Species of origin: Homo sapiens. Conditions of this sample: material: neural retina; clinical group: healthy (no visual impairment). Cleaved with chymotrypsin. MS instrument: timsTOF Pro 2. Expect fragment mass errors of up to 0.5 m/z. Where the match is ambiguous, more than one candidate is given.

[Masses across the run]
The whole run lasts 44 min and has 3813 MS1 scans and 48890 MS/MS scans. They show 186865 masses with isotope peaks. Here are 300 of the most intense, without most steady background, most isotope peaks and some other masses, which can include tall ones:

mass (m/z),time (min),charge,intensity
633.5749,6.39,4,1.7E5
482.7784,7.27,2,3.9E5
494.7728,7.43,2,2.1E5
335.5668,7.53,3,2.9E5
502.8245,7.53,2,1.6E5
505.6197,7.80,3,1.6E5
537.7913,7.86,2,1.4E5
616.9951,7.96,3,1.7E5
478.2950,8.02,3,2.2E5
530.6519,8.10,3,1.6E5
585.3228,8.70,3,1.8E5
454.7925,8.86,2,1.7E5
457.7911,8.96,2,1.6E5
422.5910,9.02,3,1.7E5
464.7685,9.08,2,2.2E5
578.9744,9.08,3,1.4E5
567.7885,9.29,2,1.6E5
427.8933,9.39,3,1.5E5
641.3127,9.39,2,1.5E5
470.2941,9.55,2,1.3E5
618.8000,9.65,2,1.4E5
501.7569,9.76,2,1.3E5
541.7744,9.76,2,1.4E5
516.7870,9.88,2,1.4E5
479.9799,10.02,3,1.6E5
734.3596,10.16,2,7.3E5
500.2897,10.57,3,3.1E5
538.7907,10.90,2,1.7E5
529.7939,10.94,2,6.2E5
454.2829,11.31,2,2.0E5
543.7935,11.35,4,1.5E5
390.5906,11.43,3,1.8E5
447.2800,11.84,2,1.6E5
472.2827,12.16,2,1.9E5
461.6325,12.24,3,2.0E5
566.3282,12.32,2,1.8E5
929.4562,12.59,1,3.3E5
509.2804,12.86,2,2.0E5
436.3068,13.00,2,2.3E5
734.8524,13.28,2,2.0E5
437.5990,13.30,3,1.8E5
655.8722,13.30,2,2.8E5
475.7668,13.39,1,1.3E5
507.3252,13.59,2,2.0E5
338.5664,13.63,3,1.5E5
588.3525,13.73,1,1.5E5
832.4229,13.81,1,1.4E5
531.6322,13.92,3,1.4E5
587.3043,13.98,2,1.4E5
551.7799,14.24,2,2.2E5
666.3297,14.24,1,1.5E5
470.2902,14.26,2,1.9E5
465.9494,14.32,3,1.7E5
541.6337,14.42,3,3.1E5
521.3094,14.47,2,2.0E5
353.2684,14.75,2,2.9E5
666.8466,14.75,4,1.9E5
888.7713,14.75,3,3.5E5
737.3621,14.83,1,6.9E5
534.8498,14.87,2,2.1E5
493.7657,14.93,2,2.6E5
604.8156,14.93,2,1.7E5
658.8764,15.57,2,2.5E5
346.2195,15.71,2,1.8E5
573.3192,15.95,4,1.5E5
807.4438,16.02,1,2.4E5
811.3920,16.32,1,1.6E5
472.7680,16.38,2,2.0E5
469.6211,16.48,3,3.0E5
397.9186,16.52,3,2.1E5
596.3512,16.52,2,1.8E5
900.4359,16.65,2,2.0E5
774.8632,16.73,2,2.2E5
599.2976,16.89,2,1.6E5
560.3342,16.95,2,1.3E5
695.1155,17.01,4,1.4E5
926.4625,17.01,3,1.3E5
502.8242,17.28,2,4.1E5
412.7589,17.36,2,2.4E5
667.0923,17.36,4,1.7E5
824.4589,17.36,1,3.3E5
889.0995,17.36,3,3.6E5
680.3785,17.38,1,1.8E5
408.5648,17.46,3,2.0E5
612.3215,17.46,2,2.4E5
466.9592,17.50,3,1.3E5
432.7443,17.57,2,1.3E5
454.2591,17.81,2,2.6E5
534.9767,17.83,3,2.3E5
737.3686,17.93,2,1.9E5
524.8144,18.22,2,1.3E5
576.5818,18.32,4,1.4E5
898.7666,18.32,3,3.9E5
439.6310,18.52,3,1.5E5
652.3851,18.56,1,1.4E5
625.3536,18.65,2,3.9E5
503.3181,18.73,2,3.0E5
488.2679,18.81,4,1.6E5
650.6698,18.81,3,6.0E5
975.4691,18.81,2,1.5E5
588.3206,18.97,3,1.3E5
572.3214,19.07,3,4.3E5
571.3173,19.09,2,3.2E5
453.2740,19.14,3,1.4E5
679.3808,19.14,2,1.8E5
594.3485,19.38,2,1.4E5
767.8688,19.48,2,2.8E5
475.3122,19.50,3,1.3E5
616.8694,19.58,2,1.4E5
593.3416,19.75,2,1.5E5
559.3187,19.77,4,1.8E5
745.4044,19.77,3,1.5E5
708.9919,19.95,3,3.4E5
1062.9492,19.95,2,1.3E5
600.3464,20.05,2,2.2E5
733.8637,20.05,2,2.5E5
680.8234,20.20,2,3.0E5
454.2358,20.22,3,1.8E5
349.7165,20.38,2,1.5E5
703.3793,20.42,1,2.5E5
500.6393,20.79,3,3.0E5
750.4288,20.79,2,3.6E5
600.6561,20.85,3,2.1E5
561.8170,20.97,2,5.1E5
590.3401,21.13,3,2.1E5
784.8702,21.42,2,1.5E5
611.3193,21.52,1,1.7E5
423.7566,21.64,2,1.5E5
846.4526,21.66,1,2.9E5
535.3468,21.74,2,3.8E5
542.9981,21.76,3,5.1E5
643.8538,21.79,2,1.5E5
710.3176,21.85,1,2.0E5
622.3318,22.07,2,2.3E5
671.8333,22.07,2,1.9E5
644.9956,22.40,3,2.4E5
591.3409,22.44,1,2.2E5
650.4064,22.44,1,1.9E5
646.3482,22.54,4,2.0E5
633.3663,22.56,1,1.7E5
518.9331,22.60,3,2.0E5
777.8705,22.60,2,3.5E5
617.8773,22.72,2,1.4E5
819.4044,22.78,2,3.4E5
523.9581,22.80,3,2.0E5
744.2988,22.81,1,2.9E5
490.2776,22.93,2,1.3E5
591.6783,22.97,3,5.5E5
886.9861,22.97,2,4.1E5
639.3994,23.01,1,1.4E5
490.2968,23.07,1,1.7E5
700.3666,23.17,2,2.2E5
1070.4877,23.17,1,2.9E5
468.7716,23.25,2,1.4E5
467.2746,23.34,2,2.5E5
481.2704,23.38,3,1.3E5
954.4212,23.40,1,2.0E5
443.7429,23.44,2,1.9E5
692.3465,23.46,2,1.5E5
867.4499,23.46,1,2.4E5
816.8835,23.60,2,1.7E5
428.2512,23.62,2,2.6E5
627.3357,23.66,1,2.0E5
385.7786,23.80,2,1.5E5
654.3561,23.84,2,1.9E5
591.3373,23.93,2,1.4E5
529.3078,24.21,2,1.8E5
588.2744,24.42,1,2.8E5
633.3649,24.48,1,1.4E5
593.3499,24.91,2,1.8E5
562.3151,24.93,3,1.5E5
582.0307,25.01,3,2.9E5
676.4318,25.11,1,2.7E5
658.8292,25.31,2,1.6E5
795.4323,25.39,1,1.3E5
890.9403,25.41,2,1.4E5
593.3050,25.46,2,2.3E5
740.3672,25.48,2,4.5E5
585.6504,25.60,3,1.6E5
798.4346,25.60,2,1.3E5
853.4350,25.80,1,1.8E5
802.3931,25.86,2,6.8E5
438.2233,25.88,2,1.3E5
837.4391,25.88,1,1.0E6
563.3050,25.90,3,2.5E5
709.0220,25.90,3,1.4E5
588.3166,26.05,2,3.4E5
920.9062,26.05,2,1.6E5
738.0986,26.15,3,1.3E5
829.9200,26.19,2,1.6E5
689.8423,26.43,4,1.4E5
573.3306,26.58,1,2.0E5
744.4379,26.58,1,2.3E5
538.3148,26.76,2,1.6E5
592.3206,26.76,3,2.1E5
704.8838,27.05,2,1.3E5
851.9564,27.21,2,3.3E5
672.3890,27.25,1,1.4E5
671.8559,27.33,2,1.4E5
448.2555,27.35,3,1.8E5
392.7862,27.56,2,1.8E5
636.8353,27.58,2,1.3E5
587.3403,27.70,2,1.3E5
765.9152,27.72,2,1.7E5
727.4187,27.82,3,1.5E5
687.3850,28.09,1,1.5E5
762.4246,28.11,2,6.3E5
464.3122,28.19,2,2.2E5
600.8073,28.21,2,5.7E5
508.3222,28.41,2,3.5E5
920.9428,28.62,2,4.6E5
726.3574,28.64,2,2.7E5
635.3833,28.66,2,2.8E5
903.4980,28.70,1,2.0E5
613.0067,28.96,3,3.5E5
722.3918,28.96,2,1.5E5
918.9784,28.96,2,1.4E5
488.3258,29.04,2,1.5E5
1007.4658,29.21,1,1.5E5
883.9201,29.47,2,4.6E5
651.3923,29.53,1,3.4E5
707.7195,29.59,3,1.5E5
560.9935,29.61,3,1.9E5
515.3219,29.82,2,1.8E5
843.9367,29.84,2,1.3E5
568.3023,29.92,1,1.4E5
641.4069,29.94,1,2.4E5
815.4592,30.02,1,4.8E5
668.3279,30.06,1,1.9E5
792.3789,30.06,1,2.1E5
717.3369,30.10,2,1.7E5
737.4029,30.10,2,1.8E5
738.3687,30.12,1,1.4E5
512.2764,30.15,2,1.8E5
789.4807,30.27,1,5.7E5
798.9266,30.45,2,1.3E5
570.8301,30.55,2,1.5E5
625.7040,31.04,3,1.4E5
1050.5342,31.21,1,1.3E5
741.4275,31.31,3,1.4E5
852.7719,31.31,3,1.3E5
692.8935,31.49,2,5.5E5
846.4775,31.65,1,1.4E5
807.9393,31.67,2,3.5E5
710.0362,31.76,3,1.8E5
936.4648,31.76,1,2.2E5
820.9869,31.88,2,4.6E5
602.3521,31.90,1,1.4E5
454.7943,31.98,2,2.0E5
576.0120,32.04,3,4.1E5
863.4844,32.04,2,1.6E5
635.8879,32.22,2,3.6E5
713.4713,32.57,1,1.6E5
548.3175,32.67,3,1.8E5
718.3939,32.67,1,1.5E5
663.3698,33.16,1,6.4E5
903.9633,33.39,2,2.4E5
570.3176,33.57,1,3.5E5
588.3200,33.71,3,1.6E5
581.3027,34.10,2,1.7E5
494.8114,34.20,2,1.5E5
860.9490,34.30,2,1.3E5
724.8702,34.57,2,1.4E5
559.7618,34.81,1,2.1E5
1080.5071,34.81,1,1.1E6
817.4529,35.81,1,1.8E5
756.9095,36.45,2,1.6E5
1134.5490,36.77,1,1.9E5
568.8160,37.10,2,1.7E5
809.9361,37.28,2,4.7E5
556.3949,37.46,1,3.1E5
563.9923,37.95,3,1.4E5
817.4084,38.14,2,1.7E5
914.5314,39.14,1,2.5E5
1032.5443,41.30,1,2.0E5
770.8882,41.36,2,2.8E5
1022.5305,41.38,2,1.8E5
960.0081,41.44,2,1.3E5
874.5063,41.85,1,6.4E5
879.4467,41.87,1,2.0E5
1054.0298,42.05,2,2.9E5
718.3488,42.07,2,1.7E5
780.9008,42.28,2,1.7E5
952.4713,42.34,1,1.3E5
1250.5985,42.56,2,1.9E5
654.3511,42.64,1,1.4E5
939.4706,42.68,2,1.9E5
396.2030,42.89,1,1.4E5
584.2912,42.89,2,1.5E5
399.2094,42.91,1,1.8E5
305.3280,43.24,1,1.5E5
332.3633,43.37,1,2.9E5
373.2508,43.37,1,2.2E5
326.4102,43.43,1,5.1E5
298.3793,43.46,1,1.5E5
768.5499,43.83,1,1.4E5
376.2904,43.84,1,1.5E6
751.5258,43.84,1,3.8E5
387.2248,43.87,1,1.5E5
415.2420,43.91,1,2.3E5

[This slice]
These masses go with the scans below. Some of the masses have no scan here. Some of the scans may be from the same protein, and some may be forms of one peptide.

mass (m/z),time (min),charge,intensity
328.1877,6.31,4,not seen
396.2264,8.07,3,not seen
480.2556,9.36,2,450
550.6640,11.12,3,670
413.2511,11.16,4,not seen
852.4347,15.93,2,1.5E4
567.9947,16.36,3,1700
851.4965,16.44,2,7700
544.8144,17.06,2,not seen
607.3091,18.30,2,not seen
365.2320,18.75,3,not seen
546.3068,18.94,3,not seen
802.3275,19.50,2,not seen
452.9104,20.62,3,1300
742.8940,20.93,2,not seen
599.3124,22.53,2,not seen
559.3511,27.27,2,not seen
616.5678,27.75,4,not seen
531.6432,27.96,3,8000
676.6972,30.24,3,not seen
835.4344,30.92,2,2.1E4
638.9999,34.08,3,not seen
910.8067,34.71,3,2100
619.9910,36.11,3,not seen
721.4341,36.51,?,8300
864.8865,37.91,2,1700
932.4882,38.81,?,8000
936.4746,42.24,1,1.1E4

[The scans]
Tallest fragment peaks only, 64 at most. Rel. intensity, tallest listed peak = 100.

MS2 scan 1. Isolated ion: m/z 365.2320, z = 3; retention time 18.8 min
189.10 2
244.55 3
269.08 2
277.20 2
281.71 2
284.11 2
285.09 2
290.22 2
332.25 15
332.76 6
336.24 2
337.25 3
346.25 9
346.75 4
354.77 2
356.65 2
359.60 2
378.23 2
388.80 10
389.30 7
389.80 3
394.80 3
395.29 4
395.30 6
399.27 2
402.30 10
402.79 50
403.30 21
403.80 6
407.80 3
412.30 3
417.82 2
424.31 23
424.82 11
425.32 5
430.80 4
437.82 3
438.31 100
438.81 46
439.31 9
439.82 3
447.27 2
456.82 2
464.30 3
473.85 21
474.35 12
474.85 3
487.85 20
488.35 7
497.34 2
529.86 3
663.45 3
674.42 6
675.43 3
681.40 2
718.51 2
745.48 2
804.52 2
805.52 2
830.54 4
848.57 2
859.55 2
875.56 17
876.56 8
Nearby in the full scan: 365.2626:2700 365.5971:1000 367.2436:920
Fragment assignments: 438.31: b8 2+; 402.79: b7 2+; 403.30: y4; 487.85: b9 2+; 875.56: b8; 346.25: b6 2+; 876.56: b8 isotope; 464.30: b4-NH3; 290.22: y3; 804.52: b7
Candidate peptides:
  RPRAPIIAVT (0.90)
Protein: Pyruvate kinase PKM (PKM, P14618)

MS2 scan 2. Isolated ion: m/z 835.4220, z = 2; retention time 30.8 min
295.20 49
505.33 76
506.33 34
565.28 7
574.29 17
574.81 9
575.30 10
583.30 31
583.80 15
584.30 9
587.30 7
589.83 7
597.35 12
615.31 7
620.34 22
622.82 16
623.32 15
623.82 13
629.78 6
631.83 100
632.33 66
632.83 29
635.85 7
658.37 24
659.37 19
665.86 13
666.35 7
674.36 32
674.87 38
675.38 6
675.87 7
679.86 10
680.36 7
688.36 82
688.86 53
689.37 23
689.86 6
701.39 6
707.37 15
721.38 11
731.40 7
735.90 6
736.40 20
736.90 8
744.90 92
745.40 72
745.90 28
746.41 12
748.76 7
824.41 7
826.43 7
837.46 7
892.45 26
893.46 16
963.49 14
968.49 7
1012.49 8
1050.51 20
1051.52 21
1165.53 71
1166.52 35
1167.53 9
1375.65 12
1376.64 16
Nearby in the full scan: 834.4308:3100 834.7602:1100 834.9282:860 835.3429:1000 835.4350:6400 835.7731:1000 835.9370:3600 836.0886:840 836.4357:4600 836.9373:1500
Fragment assignments: 631.83: b12 2+; 744.90: b14 2+; 688.36: b13 2+; 505.33: y4; 745.40: b7; 1165.53: b11; 295.20: y2; 1166.52: b11 isotope; 506.33: y4 isotope; 583.30: b11 2+; 892.45: b8; 658.37: b6; 620.34: y5; 1050.51: b10; 893.46: b8 isotope; 707.37: y6; 963.49: b9; 1375.65: b13; 1012.49: y9; 826.43: precursor-H2O 2+
Candidate peptides:
  VRTATESFASDPILY (0.99)
Protein: Pyruvate kinase PKM (PKM, P14618)

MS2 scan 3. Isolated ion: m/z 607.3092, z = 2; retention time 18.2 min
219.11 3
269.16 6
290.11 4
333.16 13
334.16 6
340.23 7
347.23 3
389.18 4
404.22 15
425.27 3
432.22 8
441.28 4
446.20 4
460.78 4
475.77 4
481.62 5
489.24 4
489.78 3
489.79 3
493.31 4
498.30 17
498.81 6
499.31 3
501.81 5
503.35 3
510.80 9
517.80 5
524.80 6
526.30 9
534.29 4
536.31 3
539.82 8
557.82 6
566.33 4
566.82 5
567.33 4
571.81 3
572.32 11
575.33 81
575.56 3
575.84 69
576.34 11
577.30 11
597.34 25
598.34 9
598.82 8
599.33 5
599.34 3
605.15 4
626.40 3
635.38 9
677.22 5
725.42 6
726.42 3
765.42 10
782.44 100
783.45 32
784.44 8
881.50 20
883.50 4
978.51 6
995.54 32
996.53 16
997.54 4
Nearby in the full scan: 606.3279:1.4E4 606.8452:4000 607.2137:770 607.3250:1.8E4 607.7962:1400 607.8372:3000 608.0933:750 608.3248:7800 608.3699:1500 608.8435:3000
Fragment assignments: 782.44: y7; 783.45: y7 isotope; 995.54: y9; 597.34: y5; 881.50: y8; 498.30: y9 2+; 996.53: y9 isotope; 404.22: a4; 333.16: b3; 765.42: y7-NH3; 526.30: y4; 432.22: b4; 978.51: y9-NH3; 725.42: y6; 883.50: b9-H2O; 441.28: y8 2+; 489.24: b5; 571.81: y10 2+; 726.42: y6 isotope; 219.11: b2
Candidate peptides:
  AM(ox)NVGKARGFF (0.99)
Protein: Pyruvate kinase PKM (PKM, P14618)

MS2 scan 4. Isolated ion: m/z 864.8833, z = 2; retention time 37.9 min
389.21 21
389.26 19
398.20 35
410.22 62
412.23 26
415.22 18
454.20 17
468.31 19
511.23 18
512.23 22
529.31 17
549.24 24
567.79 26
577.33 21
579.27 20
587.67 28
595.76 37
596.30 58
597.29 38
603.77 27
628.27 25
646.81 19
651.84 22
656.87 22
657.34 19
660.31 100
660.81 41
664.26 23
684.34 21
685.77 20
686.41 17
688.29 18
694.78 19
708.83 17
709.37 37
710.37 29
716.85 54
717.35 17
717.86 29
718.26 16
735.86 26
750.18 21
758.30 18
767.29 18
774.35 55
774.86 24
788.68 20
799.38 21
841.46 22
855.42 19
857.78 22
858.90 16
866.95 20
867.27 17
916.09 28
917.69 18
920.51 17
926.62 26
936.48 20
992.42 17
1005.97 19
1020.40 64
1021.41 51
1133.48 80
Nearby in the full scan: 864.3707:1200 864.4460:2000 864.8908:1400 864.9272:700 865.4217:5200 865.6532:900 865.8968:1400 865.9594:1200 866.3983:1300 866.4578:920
Fragment assignments: 660.31: b10 2+; 1133.48: b9; 1020.40: b8; 410.22: y3; 596.30: y4; 774.35: b12 2+; 716.85: b11 2+; 1021.41: b8 isotope; 709.37: y5; 549.24: b4; 664.26: b5; 389.21: b3; 799.38: y12 2+; 936.48: y7
Candidate peptides:
  MEKC(cam)DENILWLDY (0.99)
Protein: Pyruvate kinase PKM (PKM, P14618)

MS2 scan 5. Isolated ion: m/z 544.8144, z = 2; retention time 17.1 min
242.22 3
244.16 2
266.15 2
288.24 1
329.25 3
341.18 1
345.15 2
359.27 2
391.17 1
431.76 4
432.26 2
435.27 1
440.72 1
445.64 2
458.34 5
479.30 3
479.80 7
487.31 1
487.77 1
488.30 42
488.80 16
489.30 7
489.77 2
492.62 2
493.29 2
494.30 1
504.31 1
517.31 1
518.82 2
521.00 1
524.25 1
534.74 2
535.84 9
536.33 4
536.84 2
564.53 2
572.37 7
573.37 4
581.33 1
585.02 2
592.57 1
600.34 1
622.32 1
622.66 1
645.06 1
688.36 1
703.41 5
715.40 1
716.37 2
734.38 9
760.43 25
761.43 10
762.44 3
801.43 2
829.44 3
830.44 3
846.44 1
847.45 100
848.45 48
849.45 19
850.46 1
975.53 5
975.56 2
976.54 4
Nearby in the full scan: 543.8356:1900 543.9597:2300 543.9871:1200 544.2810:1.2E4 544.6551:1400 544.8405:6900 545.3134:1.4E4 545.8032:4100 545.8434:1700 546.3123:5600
Fragment assignments: 847.45: y8; 848.45: y8 isotope; 488.30: y9 2+; 760.43: y7; 761.43: y7 isotope; 535.84: precursor-H2O 2+; 572.37: y5; 975.53: y9; 458.34: y4; 703.41: y6; 829.44: y8-H2O; 242.22: b2; 329.25: b3; 359.27: y3; 801.43: b8
Candidate peptides:
  IKSGMNVARL (0.99)
Protein: Pyruvate kinase PKM (PKM, P14618)

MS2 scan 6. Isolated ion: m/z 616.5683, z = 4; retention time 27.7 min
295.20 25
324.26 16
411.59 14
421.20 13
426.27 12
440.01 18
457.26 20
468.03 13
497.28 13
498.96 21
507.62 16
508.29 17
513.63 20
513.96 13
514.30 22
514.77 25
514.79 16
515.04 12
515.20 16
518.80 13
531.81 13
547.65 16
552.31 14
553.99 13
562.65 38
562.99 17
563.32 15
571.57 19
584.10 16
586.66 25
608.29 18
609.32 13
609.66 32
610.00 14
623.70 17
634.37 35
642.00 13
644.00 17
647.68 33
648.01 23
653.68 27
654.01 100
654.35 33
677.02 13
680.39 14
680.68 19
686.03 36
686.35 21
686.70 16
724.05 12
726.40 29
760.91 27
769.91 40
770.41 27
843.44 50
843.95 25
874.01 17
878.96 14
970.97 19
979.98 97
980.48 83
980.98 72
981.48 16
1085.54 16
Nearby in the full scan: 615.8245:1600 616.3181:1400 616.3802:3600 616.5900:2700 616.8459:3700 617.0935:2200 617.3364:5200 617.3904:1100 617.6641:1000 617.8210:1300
Fragment assignments: 654.01: b18 3+; 979.98: b18 2+; 843.44: b15 2+; 769.91: b14 2+; 562.65: b15 3+; 686.03: b19 3+; 726.40: b13 2+; 295.20: y2; 552.31: b5; 878.96: b16 2+; 680.39: b6; 421.20: b4-H2O
Candidate peptides:
  HAETIKNVRTATESFASDPILY (0.90)
Protein: Pyruvate kinase PKM (PKM, P14618)

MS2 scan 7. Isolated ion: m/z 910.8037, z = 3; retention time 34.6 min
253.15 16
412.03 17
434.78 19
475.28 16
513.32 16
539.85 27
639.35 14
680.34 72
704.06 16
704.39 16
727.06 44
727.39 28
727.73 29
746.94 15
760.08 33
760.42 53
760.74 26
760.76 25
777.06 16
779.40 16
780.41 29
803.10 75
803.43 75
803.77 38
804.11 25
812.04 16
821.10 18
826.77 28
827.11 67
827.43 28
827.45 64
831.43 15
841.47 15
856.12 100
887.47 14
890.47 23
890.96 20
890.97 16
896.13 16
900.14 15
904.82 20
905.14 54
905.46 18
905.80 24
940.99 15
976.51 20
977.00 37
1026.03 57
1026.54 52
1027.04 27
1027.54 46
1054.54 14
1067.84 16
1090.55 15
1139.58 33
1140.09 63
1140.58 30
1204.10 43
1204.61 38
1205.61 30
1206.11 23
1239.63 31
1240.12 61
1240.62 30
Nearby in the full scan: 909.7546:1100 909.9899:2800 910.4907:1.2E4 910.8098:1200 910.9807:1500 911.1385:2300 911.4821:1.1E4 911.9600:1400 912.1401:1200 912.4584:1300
Fragment assignments: 856.12: b25 3+; 803.43: b23 3+; 680.34: y7; 827.11: b24 3+; 1140.09: b22 2+; 1240.12: b24 2+; 1026.03: b19 2+; 905.14: precursor-H2O 3+; 760.42: b22 3+; 727.06: b21 3+; 1204.10: b23 2+; 977.00: b18 2+; 780.41: b6-NH3; 539.85: b9 2+; 890.47: b16 2+; 434.78: b7 2+; 779.40: y8; 253.15: y2; 1090.55: b21 2+; 940.99: b17 2+; 1054.54: b20 2+
Candidate peptides:
  EELRRLAPITSDPTEATAVGAVEASF (0.90)
Protein: Pyruvate kinase PKM (PKM, P14618)

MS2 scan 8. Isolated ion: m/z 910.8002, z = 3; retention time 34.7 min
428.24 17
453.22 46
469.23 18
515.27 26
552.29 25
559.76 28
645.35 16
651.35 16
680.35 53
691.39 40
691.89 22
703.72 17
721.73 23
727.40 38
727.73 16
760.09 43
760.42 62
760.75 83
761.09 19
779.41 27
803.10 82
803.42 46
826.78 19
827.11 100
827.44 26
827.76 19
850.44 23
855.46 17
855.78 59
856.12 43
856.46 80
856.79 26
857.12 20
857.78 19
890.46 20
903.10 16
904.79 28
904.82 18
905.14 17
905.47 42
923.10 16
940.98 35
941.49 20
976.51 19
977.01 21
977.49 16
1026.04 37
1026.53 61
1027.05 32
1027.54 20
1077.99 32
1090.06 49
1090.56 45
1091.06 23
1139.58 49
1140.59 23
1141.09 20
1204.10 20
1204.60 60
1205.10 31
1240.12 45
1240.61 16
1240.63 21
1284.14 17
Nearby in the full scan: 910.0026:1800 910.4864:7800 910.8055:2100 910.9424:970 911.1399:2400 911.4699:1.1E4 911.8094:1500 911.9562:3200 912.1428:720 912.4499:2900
The same precursor as scan 7 and at about the same time. Shared peaks include scan 7's b22 3+, b23 2+, b23 3+, b24 2+, b24 3+, b25 3+, y7 and y8.
Fragment assignments: 827.11: b24 3+; 760.42: b22 3+; 1026.53: b19 2+; 1204.60: b23 2+; 680.35: y7; 1090.06: b21 2+; 1139.58: b22 2+; 453.22: y4; 803.42: b23 3+; 1240.12: b24 2+; 856.12: b25 3+; 691.39: b12 2+; 727.40: b21 3+; 940.98: b17 2+; 779.41: y8; 552.29: y5; 850.44: y9; 890.46: b16 2+; 976.51: b18 2+; 904.82: precursor-H2O 3+; 703.72: b20 3+
Candidate peptides:
  EELRRLAPITSDPTEATAVGAVEASF (0.90)
Protein: Pyruvate kinase PKM (PKM, P14618)

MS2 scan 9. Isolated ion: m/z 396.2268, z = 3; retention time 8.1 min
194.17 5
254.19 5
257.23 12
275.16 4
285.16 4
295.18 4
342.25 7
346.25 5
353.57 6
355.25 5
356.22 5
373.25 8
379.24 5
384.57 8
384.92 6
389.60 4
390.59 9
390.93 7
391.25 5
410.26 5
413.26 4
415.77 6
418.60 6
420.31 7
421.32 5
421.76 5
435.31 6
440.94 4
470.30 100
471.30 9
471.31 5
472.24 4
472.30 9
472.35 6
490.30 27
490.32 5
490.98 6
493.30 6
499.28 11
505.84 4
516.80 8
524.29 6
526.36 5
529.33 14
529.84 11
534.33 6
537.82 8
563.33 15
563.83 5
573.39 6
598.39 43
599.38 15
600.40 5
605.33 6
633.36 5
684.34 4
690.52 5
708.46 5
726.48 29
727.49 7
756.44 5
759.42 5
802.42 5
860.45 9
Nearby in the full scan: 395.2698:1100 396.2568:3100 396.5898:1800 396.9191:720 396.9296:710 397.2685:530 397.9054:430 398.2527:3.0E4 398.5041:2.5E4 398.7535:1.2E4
Fragment assignments: 470.30: y4; 598.39: y5; 726.48: y6; 599.38: y5 isotope; 529.33: y9 2+; 390.59: precursor-H2O 3+; 471.30: y4 isotope; 373.25: y3; 727.49: y6 isotope; 420.31: y7 2+
Candidate peptides:
  ESMIKKPRPT (0.90)
Protein: Pyruvate kinase PKM (PKM, P14618)

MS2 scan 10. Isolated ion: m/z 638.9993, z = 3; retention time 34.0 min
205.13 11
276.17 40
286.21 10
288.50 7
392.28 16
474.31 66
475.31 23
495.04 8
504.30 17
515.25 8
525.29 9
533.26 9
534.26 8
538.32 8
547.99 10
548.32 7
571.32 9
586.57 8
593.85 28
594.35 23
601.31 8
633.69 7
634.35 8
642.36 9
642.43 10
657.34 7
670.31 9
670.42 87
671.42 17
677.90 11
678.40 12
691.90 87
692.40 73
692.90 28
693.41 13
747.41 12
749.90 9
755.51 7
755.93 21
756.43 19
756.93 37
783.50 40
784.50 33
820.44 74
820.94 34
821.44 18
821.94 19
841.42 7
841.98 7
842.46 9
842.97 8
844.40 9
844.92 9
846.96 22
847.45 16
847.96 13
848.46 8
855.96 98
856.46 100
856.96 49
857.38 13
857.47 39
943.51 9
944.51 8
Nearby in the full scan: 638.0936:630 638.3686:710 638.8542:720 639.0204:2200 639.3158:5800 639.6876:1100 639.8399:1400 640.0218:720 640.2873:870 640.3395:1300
Fragment assignments: 855.96: b15 2+; 691.90: b12 2+; 670.42: b6; 820.44: b14 2+; 474.31: b4; 276.17: y2; 783.50: b7; 593.85: b10 2+; 475.31: b4 isotope; 755.93: b13 2+; 671.42: b6 isotope; 392.28: b7 2+; 205.13: y1; 286.21: b5 2+; 844.40: y7; 533.26: y4; 571.32: b5; 642.36: b11 2+ or a6; 943.51: b8; 515.25: y4-H2O; 755.51: a7
Candidate peptides:
  RGIFPVLC(cam)KDPVQEAW (0.99)
Protein: Pyruvate kinase PKM (PKM, P14618)

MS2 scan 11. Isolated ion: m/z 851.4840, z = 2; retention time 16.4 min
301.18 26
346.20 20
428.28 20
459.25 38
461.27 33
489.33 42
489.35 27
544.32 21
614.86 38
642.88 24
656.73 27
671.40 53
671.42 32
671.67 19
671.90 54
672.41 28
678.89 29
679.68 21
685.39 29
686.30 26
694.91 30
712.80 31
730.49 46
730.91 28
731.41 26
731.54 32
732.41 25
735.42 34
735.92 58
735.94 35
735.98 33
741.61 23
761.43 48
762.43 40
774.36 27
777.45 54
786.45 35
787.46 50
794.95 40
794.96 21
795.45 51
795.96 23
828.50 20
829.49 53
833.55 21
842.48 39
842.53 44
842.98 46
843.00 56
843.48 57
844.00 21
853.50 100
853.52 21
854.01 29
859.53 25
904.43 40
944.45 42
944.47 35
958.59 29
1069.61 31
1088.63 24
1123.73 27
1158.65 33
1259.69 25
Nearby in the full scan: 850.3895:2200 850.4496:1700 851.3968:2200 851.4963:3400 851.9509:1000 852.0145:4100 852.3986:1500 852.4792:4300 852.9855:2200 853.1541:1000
Fragment assignments: 842.53: precursor-H2O 2+; 489.33: y5; 794.95: y16 2+; 735.42: b15 2+; 1158.65: y11; 958.59: y9; 730.91: y15 2+; 1259.69: y12; 859.53: y8; 544.32: y10 2+ or b6
Candidate peptides:
  IKGSGTAEVELKKGATL (0.99)
Protein: Pyruvate kinase PKM (PKM, P14618)

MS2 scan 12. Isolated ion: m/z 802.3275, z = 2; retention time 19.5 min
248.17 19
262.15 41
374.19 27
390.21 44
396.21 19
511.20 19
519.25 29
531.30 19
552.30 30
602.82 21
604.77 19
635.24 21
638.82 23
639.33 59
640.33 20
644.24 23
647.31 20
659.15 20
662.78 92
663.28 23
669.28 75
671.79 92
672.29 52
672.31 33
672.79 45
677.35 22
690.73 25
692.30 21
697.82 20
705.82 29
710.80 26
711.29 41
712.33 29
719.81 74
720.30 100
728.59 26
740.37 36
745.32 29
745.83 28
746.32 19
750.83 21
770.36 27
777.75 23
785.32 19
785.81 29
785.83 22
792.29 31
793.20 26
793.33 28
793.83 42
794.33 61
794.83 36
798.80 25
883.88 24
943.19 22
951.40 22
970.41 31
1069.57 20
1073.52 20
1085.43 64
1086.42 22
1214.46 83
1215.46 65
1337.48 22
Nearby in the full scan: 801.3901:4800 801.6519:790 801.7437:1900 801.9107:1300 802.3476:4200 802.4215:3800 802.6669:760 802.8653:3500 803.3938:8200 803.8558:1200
Fragment assignments: 671.79: y11 2+; 1214.46: y10; 669.28: b11 2+; 719.81: b12 2+; 1215.46: y10 isotope; 1085.43: y9; 639.33: y5; 390.21: b3; 262.15: b2; 740.37: y6; 970.41: y8; 552.30: y4; 519.25: b4; 745.32: y12 2+; 1086.42: y9 isotope; 1337.48: b11; 640.33: y5 isotope; 396.21: y3; 604.77: b10 2+
Candidate peptides:
  NFQEDDDTSRETF (0.99)
Protein: Phosphorylated adapter RNA export protein (PHAX, Q9H814)

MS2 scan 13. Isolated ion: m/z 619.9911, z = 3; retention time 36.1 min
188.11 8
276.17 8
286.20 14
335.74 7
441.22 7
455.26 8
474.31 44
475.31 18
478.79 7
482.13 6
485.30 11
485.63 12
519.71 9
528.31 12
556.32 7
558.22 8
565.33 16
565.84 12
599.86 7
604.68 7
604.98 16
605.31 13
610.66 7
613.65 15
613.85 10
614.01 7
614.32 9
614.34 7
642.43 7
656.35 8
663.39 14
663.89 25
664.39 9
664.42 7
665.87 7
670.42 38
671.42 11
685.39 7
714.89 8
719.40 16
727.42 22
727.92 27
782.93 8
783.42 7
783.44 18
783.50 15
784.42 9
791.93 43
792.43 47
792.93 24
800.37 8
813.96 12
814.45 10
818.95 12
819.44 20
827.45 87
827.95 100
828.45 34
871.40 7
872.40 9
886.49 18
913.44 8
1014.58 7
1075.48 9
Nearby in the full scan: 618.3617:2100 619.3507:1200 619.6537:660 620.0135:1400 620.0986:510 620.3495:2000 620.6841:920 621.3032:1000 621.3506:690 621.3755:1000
Compared with scan 10, the neutral mass is about 57.02 Da lighter. The peaks in common include that scan's b4, b5 2+, b6, b7 and y2. Shifted by that mass, divided by the ion's charge: scan 10's b8 to 886.49, b10 2+ to 565.33, b12 2+ to 663.39, b13 2+ to 727.42, b14 2+ to 791.93.
Fragment assignments: 827.45: b15 2+; 474.31: b4; 791.93: b14 2+; 670.42: b6; 727.42: b13 2+; 475.31: b4 isotope; 886.49: b8; 604.98: b11-H2O 2+; 565.33: b10 2+; 783.50: b7; 286.20: b5 2+; 663.39: b12 2+; 813.96: y14-H2O 2+; 671.42: b6 isotope; 613.85: b11 2+; 784.42: b7 isotope; 1075.48: y9; 782.93: b14-H2O 2+; 276.17: y2; 642.43: a6; 1014.58: b9; 556.32: b10-H2O 2+; 335.74: b6 2+
Candidate peptides:
  RGIFPVLCKDPVQEAW (0.99)
Protein: Pyruvate kinase PKM (PKM, P14618)

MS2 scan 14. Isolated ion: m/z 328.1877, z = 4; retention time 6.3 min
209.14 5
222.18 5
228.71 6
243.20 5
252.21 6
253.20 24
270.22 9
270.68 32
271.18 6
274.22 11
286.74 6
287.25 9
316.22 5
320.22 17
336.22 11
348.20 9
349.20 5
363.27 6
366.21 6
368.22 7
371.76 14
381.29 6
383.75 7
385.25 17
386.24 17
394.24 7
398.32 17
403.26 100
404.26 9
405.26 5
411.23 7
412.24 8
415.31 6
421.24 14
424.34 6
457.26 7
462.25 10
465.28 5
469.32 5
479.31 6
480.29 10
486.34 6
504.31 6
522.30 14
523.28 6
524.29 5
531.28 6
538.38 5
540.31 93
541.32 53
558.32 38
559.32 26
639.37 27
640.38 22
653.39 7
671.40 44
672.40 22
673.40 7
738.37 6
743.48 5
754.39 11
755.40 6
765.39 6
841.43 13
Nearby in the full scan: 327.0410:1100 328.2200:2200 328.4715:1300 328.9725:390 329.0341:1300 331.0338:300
Fragment assignments: 403.26: y3; 540.31: y4; 671.40: b6; 270.68: y4 2+; 639.37: y5; 253.20: b2-NH3; 672.40: b6 isotope; 398.32: b3; 385.25: y3-H2O; 320.22: y5 2+; 421.24: y7 2+; 522.30: y4-H2O; 841.43: y7; 274.22: y2; 336.22: b6 2+; 754.39: y6; 270.22: b2; 404.26: y3 isotope; 653.39: b6-H2O; 755.40: y6 isotope; 381.29: b3-NH3; 469.32: b4; 538.38: b5-H2O
Candidate peptides:
  IRKASDVHEVR (0.99)
Protein: Pyruvate kinase PKM (PKM, P14618)

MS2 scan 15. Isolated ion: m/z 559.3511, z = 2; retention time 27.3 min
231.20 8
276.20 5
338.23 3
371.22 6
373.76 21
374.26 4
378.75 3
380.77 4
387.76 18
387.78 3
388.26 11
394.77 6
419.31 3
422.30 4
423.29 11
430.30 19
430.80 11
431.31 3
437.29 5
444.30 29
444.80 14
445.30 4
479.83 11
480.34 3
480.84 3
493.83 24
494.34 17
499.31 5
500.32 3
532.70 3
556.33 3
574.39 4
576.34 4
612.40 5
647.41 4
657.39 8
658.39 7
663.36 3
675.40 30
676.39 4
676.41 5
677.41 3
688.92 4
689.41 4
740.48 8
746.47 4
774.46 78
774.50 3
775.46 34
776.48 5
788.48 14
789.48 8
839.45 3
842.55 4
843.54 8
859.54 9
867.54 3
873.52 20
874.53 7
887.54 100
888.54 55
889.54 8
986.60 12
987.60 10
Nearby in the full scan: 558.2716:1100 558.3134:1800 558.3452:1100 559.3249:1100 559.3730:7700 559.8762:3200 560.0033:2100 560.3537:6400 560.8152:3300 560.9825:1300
Fragment assignments: 887.54: b8; 774.46: b7; 888.54: b8 isotope; 675.40: b6; 444.30: b4-NH3; 493.83: b9 2+; 387.76: b7 2+; 986.60: b9; 859.54: a8; 231.20: y2; 276.20: b2; 647.41: a6; 676.39: b6 isotope; 842.55: y8; 576.34: b5; 746.47: a7
Candidate peptides:
  FKKGDVVIVL (0.99)
Protein: Pyruvate kinase PKM (PKM, P14618)

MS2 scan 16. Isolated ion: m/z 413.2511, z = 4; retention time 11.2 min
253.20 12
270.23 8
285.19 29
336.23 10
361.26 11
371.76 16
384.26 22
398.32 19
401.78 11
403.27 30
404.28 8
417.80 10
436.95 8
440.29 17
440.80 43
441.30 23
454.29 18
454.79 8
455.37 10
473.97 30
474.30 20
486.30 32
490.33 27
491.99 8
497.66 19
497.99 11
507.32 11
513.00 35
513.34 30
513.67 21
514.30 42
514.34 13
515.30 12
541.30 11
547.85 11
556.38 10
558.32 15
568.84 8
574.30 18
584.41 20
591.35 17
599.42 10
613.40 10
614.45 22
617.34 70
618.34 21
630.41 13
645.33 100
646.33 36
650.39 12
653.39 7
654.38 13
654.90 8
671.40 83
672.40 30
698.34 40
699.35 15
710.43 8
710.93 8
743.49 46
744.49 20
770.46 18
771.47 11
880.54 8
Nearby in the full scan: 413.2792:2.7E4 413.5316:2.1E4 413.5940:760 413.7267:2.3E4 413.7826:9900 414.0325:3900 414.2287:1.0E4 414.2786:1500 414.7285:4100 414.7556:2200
Compared with scan 14, the neutral mass is about 340.25 Da heavier. Recurring here: that scan's b2, b3, b6 and b6 2+. Shifted by that mass, divided by the ion's charge: scan 14's y2 to 614.45 (y5 here), y3 to 743.49 (y6 here), y4 to 880.54 (y7 here), y4 2+ to 440.80 (y7 2+ here), y5 2+ to 490.33 (y8 2+ here).
Fragment assignments: 671.40: b6; 743.49: y6; 440.80: y7 2+; 513.00: y13 3+; 672.40: b6 isotope; 490.33: y8 2+; 614.45: y5; 744.49: y6 isotope; 398.32: b3; 770.46: b7; 454.29: b8 2+; 591.35: y10 2+; 654.38: b6-NH3; 253.20: b2-NH3; 771.47: b7 isotope; 547.85: y9 2+; 336.23: b6 2+; 556.38: b5; 880.54: y7; 710.43: b12 2+; 270.23: b2; 653.39: b6-H2O
Candidate peptides:
  IRKASDVHEVRKVL (0.99)
Protein: Pyruvate kinase PKM (PKM, P14618)

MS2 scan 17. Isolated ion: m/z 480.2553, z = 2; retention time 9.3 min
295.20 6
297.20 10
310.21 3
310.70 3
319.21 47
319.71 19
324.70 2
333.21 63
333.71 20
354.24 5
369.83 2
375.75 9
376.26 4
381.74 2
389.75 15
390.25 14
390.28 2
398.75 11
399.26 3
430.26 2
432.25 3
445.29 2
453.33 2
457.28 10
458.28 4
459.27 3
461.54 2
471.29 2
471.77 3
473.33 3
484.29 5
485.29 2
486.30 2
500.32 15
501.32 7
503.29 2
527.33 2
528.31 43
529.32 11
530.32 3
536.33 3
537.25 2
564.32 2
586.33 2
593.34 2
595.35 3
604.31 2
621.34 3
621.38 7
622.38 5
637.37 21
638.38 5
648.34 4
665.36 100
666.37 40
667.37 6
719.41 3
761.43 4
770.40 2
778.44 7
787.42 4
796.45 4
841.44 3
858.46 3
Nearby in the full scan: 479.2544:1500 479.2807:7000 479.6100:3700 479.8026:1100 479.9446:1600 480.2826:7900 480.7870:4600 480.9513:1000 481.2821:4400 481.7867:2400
Fragment assignments: 665.36: b6; 333.21: b6 2+; 528.31: b5; 666.37: b6 isotope; 637.37: a6; 389.75: b7 2+; 500.32: a5; 529.32: b5 isotope; 457.28: b4; 778.44: b7; 295.20: y2; 787.42: y6; 648.34: b6-NH3; 458.28: b4 isotope; 761.43: b7-NH3; 432.25: y3; 858.46: y7; 841.44: y7-NH3; 770.40: y6-NH3
Candidate peptides:
  TARQAHLY (0.99)
Protein: Pyruvate kinase PKM (PKM, P14618)

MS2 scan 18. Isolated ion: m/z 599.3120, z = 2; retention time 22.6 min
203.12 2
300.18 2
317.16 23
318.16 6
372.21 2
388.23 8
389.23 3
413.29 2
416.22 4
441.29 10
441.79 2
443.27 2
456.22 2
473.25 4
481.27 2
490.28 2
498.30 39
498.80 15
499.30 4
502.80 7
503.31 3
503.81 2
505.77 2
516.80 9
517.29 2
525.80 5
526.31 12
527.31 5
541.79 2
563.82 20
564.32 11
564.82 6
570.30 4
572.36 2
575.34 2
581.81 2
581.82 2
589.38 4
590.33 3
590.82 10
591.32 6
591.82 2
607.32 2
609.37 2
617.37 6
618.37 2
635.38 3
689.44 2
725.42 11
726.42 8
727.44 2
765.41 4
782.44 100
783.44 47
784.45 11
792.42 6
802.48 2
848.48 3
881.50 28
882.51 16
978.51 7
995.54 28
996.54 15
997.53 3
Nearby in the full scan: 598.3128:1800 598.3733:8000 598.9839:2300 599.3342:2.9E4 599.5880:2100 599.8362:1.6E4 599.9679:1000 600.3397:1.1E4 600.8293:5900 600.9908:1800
Relative to scan 3, the neutral mass is about 15.99 Da lighter. The peaks in common include scan 3's y4, y6, y7, y8, y8 2+, y9 and y9 2+. Shifted by that mass, divided by the ion's charge: that scan's b2 to 203.12, b3 to 317.16, b4 to 416.22, b5 to 473.25, y10 2+ to 563.82.
Fragment assignments: 782.44: y7; 783.44: y7 isotope; 498.30: y9 2+; 881.50: y8; 995.54: y9; 317.16: b3; 563.82: y10 2+; 882.51: y8 isotope; 996.54: y9 isotope; 526.31: y4; 725.42: y6; 441.29: y8 2+; 516.80: b10 2+; 388.23: a4; 978.51: y9-NH3; 527.31: y4 isotope; 765.41: y7-NH3; 416.22: b4; 473.25: b5; 203.12: b2
Candidate peptides:
  AMNVGKARGFF (0.99)
Protein: Pyruvate kinase PKM (PKM, P14618)

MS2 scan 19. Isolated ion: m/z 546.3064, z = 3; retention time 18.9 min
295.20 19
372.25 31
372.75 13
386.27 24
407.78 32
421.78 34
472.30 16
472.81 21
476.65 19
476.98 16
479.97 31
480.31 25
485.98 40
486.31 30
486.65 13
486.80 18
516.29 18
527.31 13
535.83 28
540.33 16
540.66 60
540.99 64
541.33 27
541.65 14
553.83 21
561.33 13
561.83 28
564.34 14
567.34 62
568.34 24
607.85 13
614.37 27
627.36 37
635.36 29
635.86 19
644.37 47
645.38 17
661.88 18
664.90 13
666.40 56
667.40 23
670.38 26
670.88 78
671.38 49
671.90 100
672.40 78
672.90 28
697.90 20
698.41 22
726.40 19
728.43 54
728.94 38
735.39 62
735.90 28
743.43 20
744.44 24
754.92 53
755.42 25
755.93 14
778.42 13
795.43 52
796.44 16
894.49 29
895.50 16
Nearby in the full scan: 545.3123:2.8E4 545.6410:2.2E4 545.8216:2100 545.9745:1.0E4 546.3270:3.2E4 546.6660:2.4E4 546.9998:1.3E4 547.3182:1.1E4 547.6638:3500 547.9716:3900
Fragment assignments: 671.90: b12 2+; 567.34: y5; 540.66: precursor-H2O 3+; 666.40: y6; 728.43: b13 2+; 754.92: y13 2+; 795.43: y7; 644.37: b5; 627.36: b5-NH3; 421.78: b7 2+; 372.25: b6 2+; 486.31: b8 2+ or b13 3+; 894.49: y8; 535.83: b9 2+; 561.83: y10 2+; 568.34: y5 isotope; 667.40: y6 isotope; 697.90: y12 2+; 743.43: b6; 726.40: b6-NH3; 295.20: y2; 516.29: b4; 645.38: b5 isotope; 796.44: y7 isotope; 895.50: y8 isotope; 564.34: b10 2+; 607.85: b11 2+
Candidate peptides:
  KNIC(cam)KVVEVGSKIY (0.99)
Protein: Pyruvate kinase PKM (PKM, P14618)

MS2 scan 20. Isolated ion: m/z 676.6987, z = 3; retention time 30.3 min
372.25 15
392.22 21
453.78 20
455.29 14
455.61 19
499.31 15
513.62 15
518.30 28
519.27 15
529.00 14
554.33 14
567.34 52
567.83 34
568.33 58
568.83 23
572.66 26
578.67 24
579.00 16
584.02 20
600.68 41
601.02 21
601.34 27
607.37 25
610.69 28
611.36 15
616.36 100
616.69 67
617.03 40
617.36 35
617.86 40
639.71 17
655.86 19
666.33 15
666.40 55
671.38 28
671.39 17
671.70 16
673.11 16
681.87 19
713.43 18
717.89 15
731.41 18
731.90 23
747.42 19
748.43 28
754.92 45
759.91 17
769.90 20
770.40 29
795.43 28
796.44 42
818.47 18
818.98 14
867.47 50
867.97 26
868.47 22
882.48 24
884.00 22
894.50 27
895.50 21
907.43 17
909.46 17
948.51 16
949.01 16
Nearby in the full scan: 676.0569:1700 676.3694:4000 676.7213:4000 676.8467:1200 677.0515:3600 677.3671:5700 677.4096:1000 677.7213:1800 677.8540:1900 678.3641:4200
Relative to scan 19, this peptide measures about 391.18 Da heavier. The peaks in common include that scan's y5, y6, y7, y8 and y13 2+. Shifted by that mass, divided by the ion's charge: that scan's b4 to 907.43 (b7 here), b6 2+ to 567.83 (b9 2+ here), b9 2+ to 731.41 (b12 2+ here), b10 2+ to 759.91 (b13 2+ here), b12 2+ to 867.47 (b15 2+ here).
Fragment assignments: 616.69: b16 3+; 666.40: y6; 567.34: y5; 867.47: b15 2+; 754.92: y13 2+; 600.68: y15 3+; 567.83: b9 2+; 518.30: b8 2+; 795.43: y7; 894.50: y8; 392.22: b3; 747.42: b6; 681.87: b11 2+; 731.41: b12 2+; 907.43: b7; 759.91: b13 2+; 818.98: y14 2+
Candidate peptides:
  LDYKNIC(cam)KVVEVGSKIY (0.99)
Protein: Pyruvate kinase PKM (PKM, P14618)

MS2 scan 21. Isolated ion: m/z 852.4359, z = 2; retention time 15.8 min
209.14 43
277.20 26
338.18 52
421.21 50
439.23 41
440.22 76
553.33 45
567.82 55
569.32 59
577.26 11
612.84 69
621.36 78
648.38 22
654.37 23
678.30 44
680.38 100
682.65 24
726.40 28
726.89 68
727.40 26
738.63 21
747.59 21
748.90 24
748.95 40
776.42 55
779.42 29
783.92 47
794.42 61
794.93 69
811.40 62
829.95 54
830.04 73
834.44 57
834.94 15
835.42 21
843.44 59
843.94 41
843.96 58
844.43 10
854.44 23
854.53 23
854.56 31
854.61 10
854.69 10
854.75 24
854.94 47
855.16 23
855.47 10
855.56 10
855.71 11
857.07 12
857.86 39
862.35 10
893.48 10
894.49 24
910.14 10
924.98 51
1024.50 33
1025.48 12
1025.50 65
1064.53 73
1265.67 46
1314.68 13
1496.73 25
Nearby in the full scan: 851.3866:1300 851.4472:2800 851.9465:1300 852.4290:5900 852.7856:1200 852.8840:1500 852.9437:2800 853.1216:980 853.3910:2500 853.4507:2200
Fragment assignments: 680.38: b6; 811.40: y7; 794.42: b7; 843.44: precursor-H2O 2+; 776.42: b7-H2O; 338.18: b3; 421.21: b4-H2O; 783.92: y14 2+; 1265.67: y11; 209.14: b2; 439.23: b4; 1024.50: y9; 726.40: b13 2+; 1025.48: y9 isotope; 893.48: b8
Candidate peptides:
  HAETIKNVRTATESF (0.99)
Protein: Pyruvate kinase PKM (PKM, P14618)

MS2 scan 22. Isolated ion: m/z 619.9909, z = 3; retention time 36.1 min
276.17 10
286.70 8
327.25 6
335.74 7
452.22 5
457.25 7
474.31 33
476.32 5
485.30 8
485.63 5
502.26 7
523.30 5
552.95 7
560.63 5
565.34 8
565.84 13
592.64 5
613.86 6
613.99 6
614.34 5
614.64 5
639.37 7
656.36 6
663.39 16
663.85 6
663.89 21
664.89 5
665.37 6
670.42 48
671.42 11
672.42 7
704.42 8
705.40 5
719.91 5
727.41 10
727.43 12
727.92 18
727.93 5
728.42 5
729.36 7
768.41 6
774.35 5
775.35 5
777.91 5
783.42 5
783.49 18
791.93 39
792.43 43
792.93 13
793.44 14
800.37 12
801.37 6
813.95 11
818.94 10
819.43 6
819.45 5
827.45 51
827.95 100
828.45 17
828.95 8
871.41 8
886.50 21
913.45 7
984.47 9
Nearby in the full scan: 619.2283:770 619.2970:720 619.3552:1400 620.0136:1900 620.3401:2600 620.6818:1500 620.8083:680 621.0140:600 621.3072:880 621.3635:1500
Same precursor as scan 13 and at about the same time. The peaks in common include that scan's b8, b10 2+, b11 2+, b12 2+, b13 2+, b14 2+, b15 2+ and y2.
Fragment assignments: 827.45: b15 2+; 670.42: b6; 791.93: b14 2+; 474.31: b4; 886.50: b8; 783.49: b7; 663.39: b12 2+; 727.43: b13 2+; 671.42: b6 isotope; 813.95: y14-H2O 2+; 276.17: y2; 818.94: b15-NH3 2+ or b15-H2O 2+; 485.30: b13 3+; 565.34: b10 2+; 729.36: y6; 457.25: b4-NH3; 335.74: b6 2+; 613.86: b11 2+; 327.25: b3
Candidate peptides:
  RGIFPVLCKDPVQEAW (0.99)
Protein: Pyruvate kinase PKM (PKM, P14618)

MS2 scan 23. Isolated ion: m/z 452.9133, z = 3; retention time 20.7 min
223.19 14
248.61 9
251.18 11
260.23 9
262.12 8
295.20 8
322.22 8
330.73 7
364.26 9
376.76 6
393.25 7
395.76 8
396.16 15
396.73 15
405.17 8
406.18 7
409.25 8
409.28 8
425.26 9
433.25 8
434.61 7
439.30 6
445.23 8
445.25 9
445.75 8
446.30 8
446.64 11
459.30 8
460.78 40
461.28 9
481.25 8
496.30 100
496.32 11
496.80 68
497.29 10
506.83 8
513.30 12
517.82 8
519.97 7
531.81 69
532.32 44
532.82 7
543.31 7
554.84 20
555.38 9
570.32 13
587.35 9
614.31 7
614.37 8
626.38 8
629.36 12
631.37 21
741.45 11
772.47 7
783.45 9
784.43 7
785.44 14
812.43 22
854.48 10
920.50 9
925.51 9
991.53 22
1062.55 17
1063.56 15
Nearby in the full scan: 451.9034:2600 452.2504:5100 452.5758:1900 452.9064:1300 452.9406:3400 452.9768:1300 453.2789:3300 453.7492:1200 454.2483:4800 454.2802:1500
Fragment assignments: 496.30: b9 2+; 531.81: b10 2+; 460.78: b8 2+; 991.53: b9; 1062.55: b10; 396.73: b7 2+; 223.19: a2; 251.18: b2; 364.26: b3; 920.50: b8; 295.20: y2
Candidate peptides:
  HLIAREAEAAIY (0.99)
Protein: Pyruvate kinase PKM (PKM, P14618)

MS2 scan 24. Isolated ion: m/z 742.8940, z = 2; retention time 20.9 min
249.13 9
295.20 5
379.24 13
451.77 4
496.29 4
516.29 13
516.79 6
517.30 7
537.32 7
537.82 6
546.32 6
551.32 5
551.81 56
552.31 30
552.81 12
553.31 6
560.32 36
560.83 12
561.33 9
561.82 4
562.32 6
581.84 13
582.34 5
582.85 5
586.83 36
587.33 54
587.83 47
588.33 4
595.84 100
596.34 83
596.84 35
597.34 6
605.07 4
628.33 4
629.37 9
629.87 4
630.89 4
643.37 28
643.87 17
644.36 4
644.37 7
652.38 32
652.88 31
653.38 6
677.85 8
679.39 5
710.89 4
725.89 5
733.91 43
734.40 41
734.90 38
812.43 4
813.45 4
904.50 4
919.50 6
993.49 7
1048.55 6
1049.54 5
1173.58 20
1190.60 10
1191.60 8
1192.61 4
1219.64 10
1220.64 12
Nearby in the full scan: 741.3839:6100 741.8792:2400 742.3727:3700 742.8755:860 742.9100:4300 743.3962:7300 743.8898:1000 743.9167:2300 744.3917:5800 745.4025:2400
Compared with scan 23, the neutral mass is about 128.06 Da heavier. Recurring here: scan 23's y2. Moved by the same mass, divided by the ion's charge: scan 23's b2 to 379.24 (b3 here), b8 to 1048.55 (b9 here), b9 2+ to 560.32 (b10 2+ here), b10 to 1190.60 (b11 here), b10 2+ to 595.84 (b11 2+ here).
Fragment assignments: 595.84: b11 2+; 733.91: precursor-H2O 2+; 560.32: b10 2+; 652.38: b12 2+; 1173.58: b11-NH3; 379.24: b3; 1219.64: y11; 1190.60: b11; 249.13: b2-NH3; 1191.60: b11 isotope; 993.49: y9; 546.32: b5-NH3; 919.50: b8; 1048.55: b9; 295.20: y2; 904.50: y8-H2O
Candidate peptides:
  QHLIAREAEAAIY (0.99)
Protein: Pyruvate kinase PKM (PKM, P14618)

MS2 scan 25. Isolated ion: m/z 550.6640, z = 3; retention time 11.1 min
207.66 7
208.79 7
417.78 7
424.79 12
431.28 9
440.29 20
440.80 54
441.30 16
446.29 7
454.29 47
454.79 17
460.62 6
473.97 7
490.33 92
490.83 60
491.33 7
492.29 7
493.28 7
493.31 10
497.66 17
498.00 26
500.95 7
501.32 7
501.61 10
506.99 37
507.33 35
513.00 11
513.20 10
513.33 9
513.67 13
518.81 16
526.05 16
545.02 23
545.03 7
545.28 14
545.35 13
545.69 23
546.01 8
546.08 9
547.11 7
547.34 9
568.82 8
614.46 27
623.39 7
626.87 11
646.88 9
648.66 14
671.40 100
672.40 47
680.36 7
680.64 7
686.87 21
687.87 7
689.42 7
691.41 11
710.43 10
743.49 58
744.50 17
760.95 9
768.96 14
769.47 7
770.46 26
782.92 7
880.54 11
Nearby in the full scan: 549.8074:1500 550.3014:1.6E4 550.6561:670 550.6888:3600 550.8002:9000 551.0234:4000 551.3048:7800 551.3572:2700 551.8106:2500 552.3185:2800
The same neutral mass as scan 16, at another charge and at about the same time. Recurring here: that scan's b8 2+, b12 2+, y5, y6, y7, y7 2+, y8 2+ and y13 3+.
Fragment assignments: 671.40: b6; 490.33: y8 2+; 743.49: y6; 440.80: y7 2+; 454.29: b8 2+; 672.40: b6 isotope; 614.46: y5; 770.46: b7; 545.02: precursor-H2O 3+; 744.50: y6 isotope; 518.81: b9 2+; 768.96: y13 2+; 626.87: y11 2+; 880.54: y7; 513.20: y13 3+; 710.43: b12 2+
Candidate peptides:
  IRKASDVHEVRKVL (0.99)
Protein: Pyruvate kinase PKM (PKM, P14618)

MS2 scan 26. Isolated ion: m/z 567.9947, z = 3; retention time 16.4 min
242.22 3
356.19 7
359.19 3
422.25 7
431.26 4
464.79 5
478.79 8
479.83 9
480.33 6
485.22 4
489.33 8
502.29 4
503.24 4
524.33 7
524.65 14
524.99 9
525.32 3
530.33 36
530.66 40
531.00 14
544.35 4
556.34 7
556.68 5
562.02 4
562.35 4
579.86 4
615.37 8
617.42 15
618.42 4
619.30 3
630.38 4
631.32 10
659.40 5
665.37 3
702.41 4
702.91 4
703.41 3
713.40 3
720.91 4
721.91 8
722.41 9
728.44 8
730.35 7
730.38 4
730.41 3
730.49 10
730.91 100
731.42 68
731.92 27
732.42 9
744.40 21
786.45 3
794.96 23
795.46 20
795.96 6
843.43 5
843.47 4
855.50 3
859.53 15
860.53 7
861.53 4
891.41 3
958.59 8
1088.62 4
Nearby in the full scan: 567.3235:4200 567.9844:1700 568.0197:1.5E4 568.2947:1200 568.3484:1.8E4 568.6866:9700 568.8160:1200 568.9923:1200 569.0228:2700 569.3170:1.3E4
The same neutral mass as scan 11, at another charge and at about the same time. The peaks in common include that scan's y5, y8, y9, y15 2+ and y16 2+.
Fragment assignments: 730.91: y15 2+; 530.66: y16 3+; 794.96: y16 2+; 744.40: b8; 859.53: y8; 617.42: y6; 524.65: b16 3+ or y16-H2O 3+; 730.49: y7; 479.83: y9 2+; 958.59: y9; 615.37: b7; 489.33: y5; 422.25: b9 2+; 860.53: y8 isotope; 843.43: b9; 579.86: y11 2+; 702.41: y14 2+; 630.38: y12 2+; 618.42: y6 isotope; 242.22: b2
Candidate peptides:
  IKGSGTAEVELKKGATL (0.99)
Protein: Pyruvate kinase PKM (PKM, P14618)

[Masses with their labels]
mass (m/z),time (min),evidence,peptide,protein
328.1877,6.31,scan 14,IRKASDVHEVR,PKM
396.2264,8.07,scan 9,ESMIKKPRPT,PKM
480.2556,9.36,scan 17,TARQAHLY,PKM
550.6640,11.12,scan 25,IRKASDVHEVRKVL,PKM
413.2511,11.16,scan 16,IRKASDVHEVRKVL,PKM
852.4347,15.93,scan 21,HAETIKNVRTATESF,PKM
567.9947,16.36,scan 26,IKGSGTAEVELKKGATL,PKM
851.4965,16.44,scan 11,IKGSGTAEVELKKGATL,PKM
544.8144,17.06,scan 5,IKSGMNVARL,PKM
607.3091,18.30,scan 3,AM(ox)NVGKARGFF,PKM
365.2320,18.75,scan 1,RPRAPIIAVT,PKM
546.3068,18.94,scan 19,KNIC(cam)KVVEVGSKIY,PKM
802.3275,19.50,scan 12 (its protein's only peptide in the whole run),NFQEDDDTSRETF,PHAX (rests on one peptide)
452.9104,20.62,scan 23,HLIAREAEAAIY,PKM
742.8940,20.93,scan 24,QHLIAREAEAAIY,PKM
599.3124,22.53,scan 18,AMNVGKARGFF,PKM
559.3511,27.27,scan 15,FKKGDVVIVL,PKM
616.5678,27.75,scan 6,HAETIKNVRTATESFASDPILY,PKM
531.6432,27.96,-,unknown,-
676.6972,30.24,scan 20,LDYKNIC(cam)KVVEVGSKIY,PKM
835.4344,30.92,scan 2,VRTATESFASDPILY,PKM
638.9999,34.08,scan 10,RGIFPVLC(cam)KDPVQEAW,PKM
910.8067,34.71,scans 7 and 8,EELRRLAPITSDPTEATAVGAVEASF,PKM
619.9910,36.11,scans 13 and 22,RGIFPVLCKDPVQEAW,PKM
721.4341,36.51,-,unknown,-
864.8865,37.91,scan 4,MEKC(cam)DENILWLDY,PKM
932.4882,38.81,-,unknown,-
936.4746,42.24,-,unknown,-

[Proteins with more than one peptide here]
- Scans 1, 2, 3, 4, 5, 6, 7, 8, 9, 10, 11, 13, 14, 15, 16, 17, 18, 19, 20, 21, 22, 23, 24, 25 and 26: 19 peptides of Pyruvate kinase PKM (PKM, P14618). These scans cover residues 65-74, 84-105, 124-140, 149-175, 245-258, 332-341, 378-390, 396-421, 445-454, 459-482 and 493-512 of its 531 residues.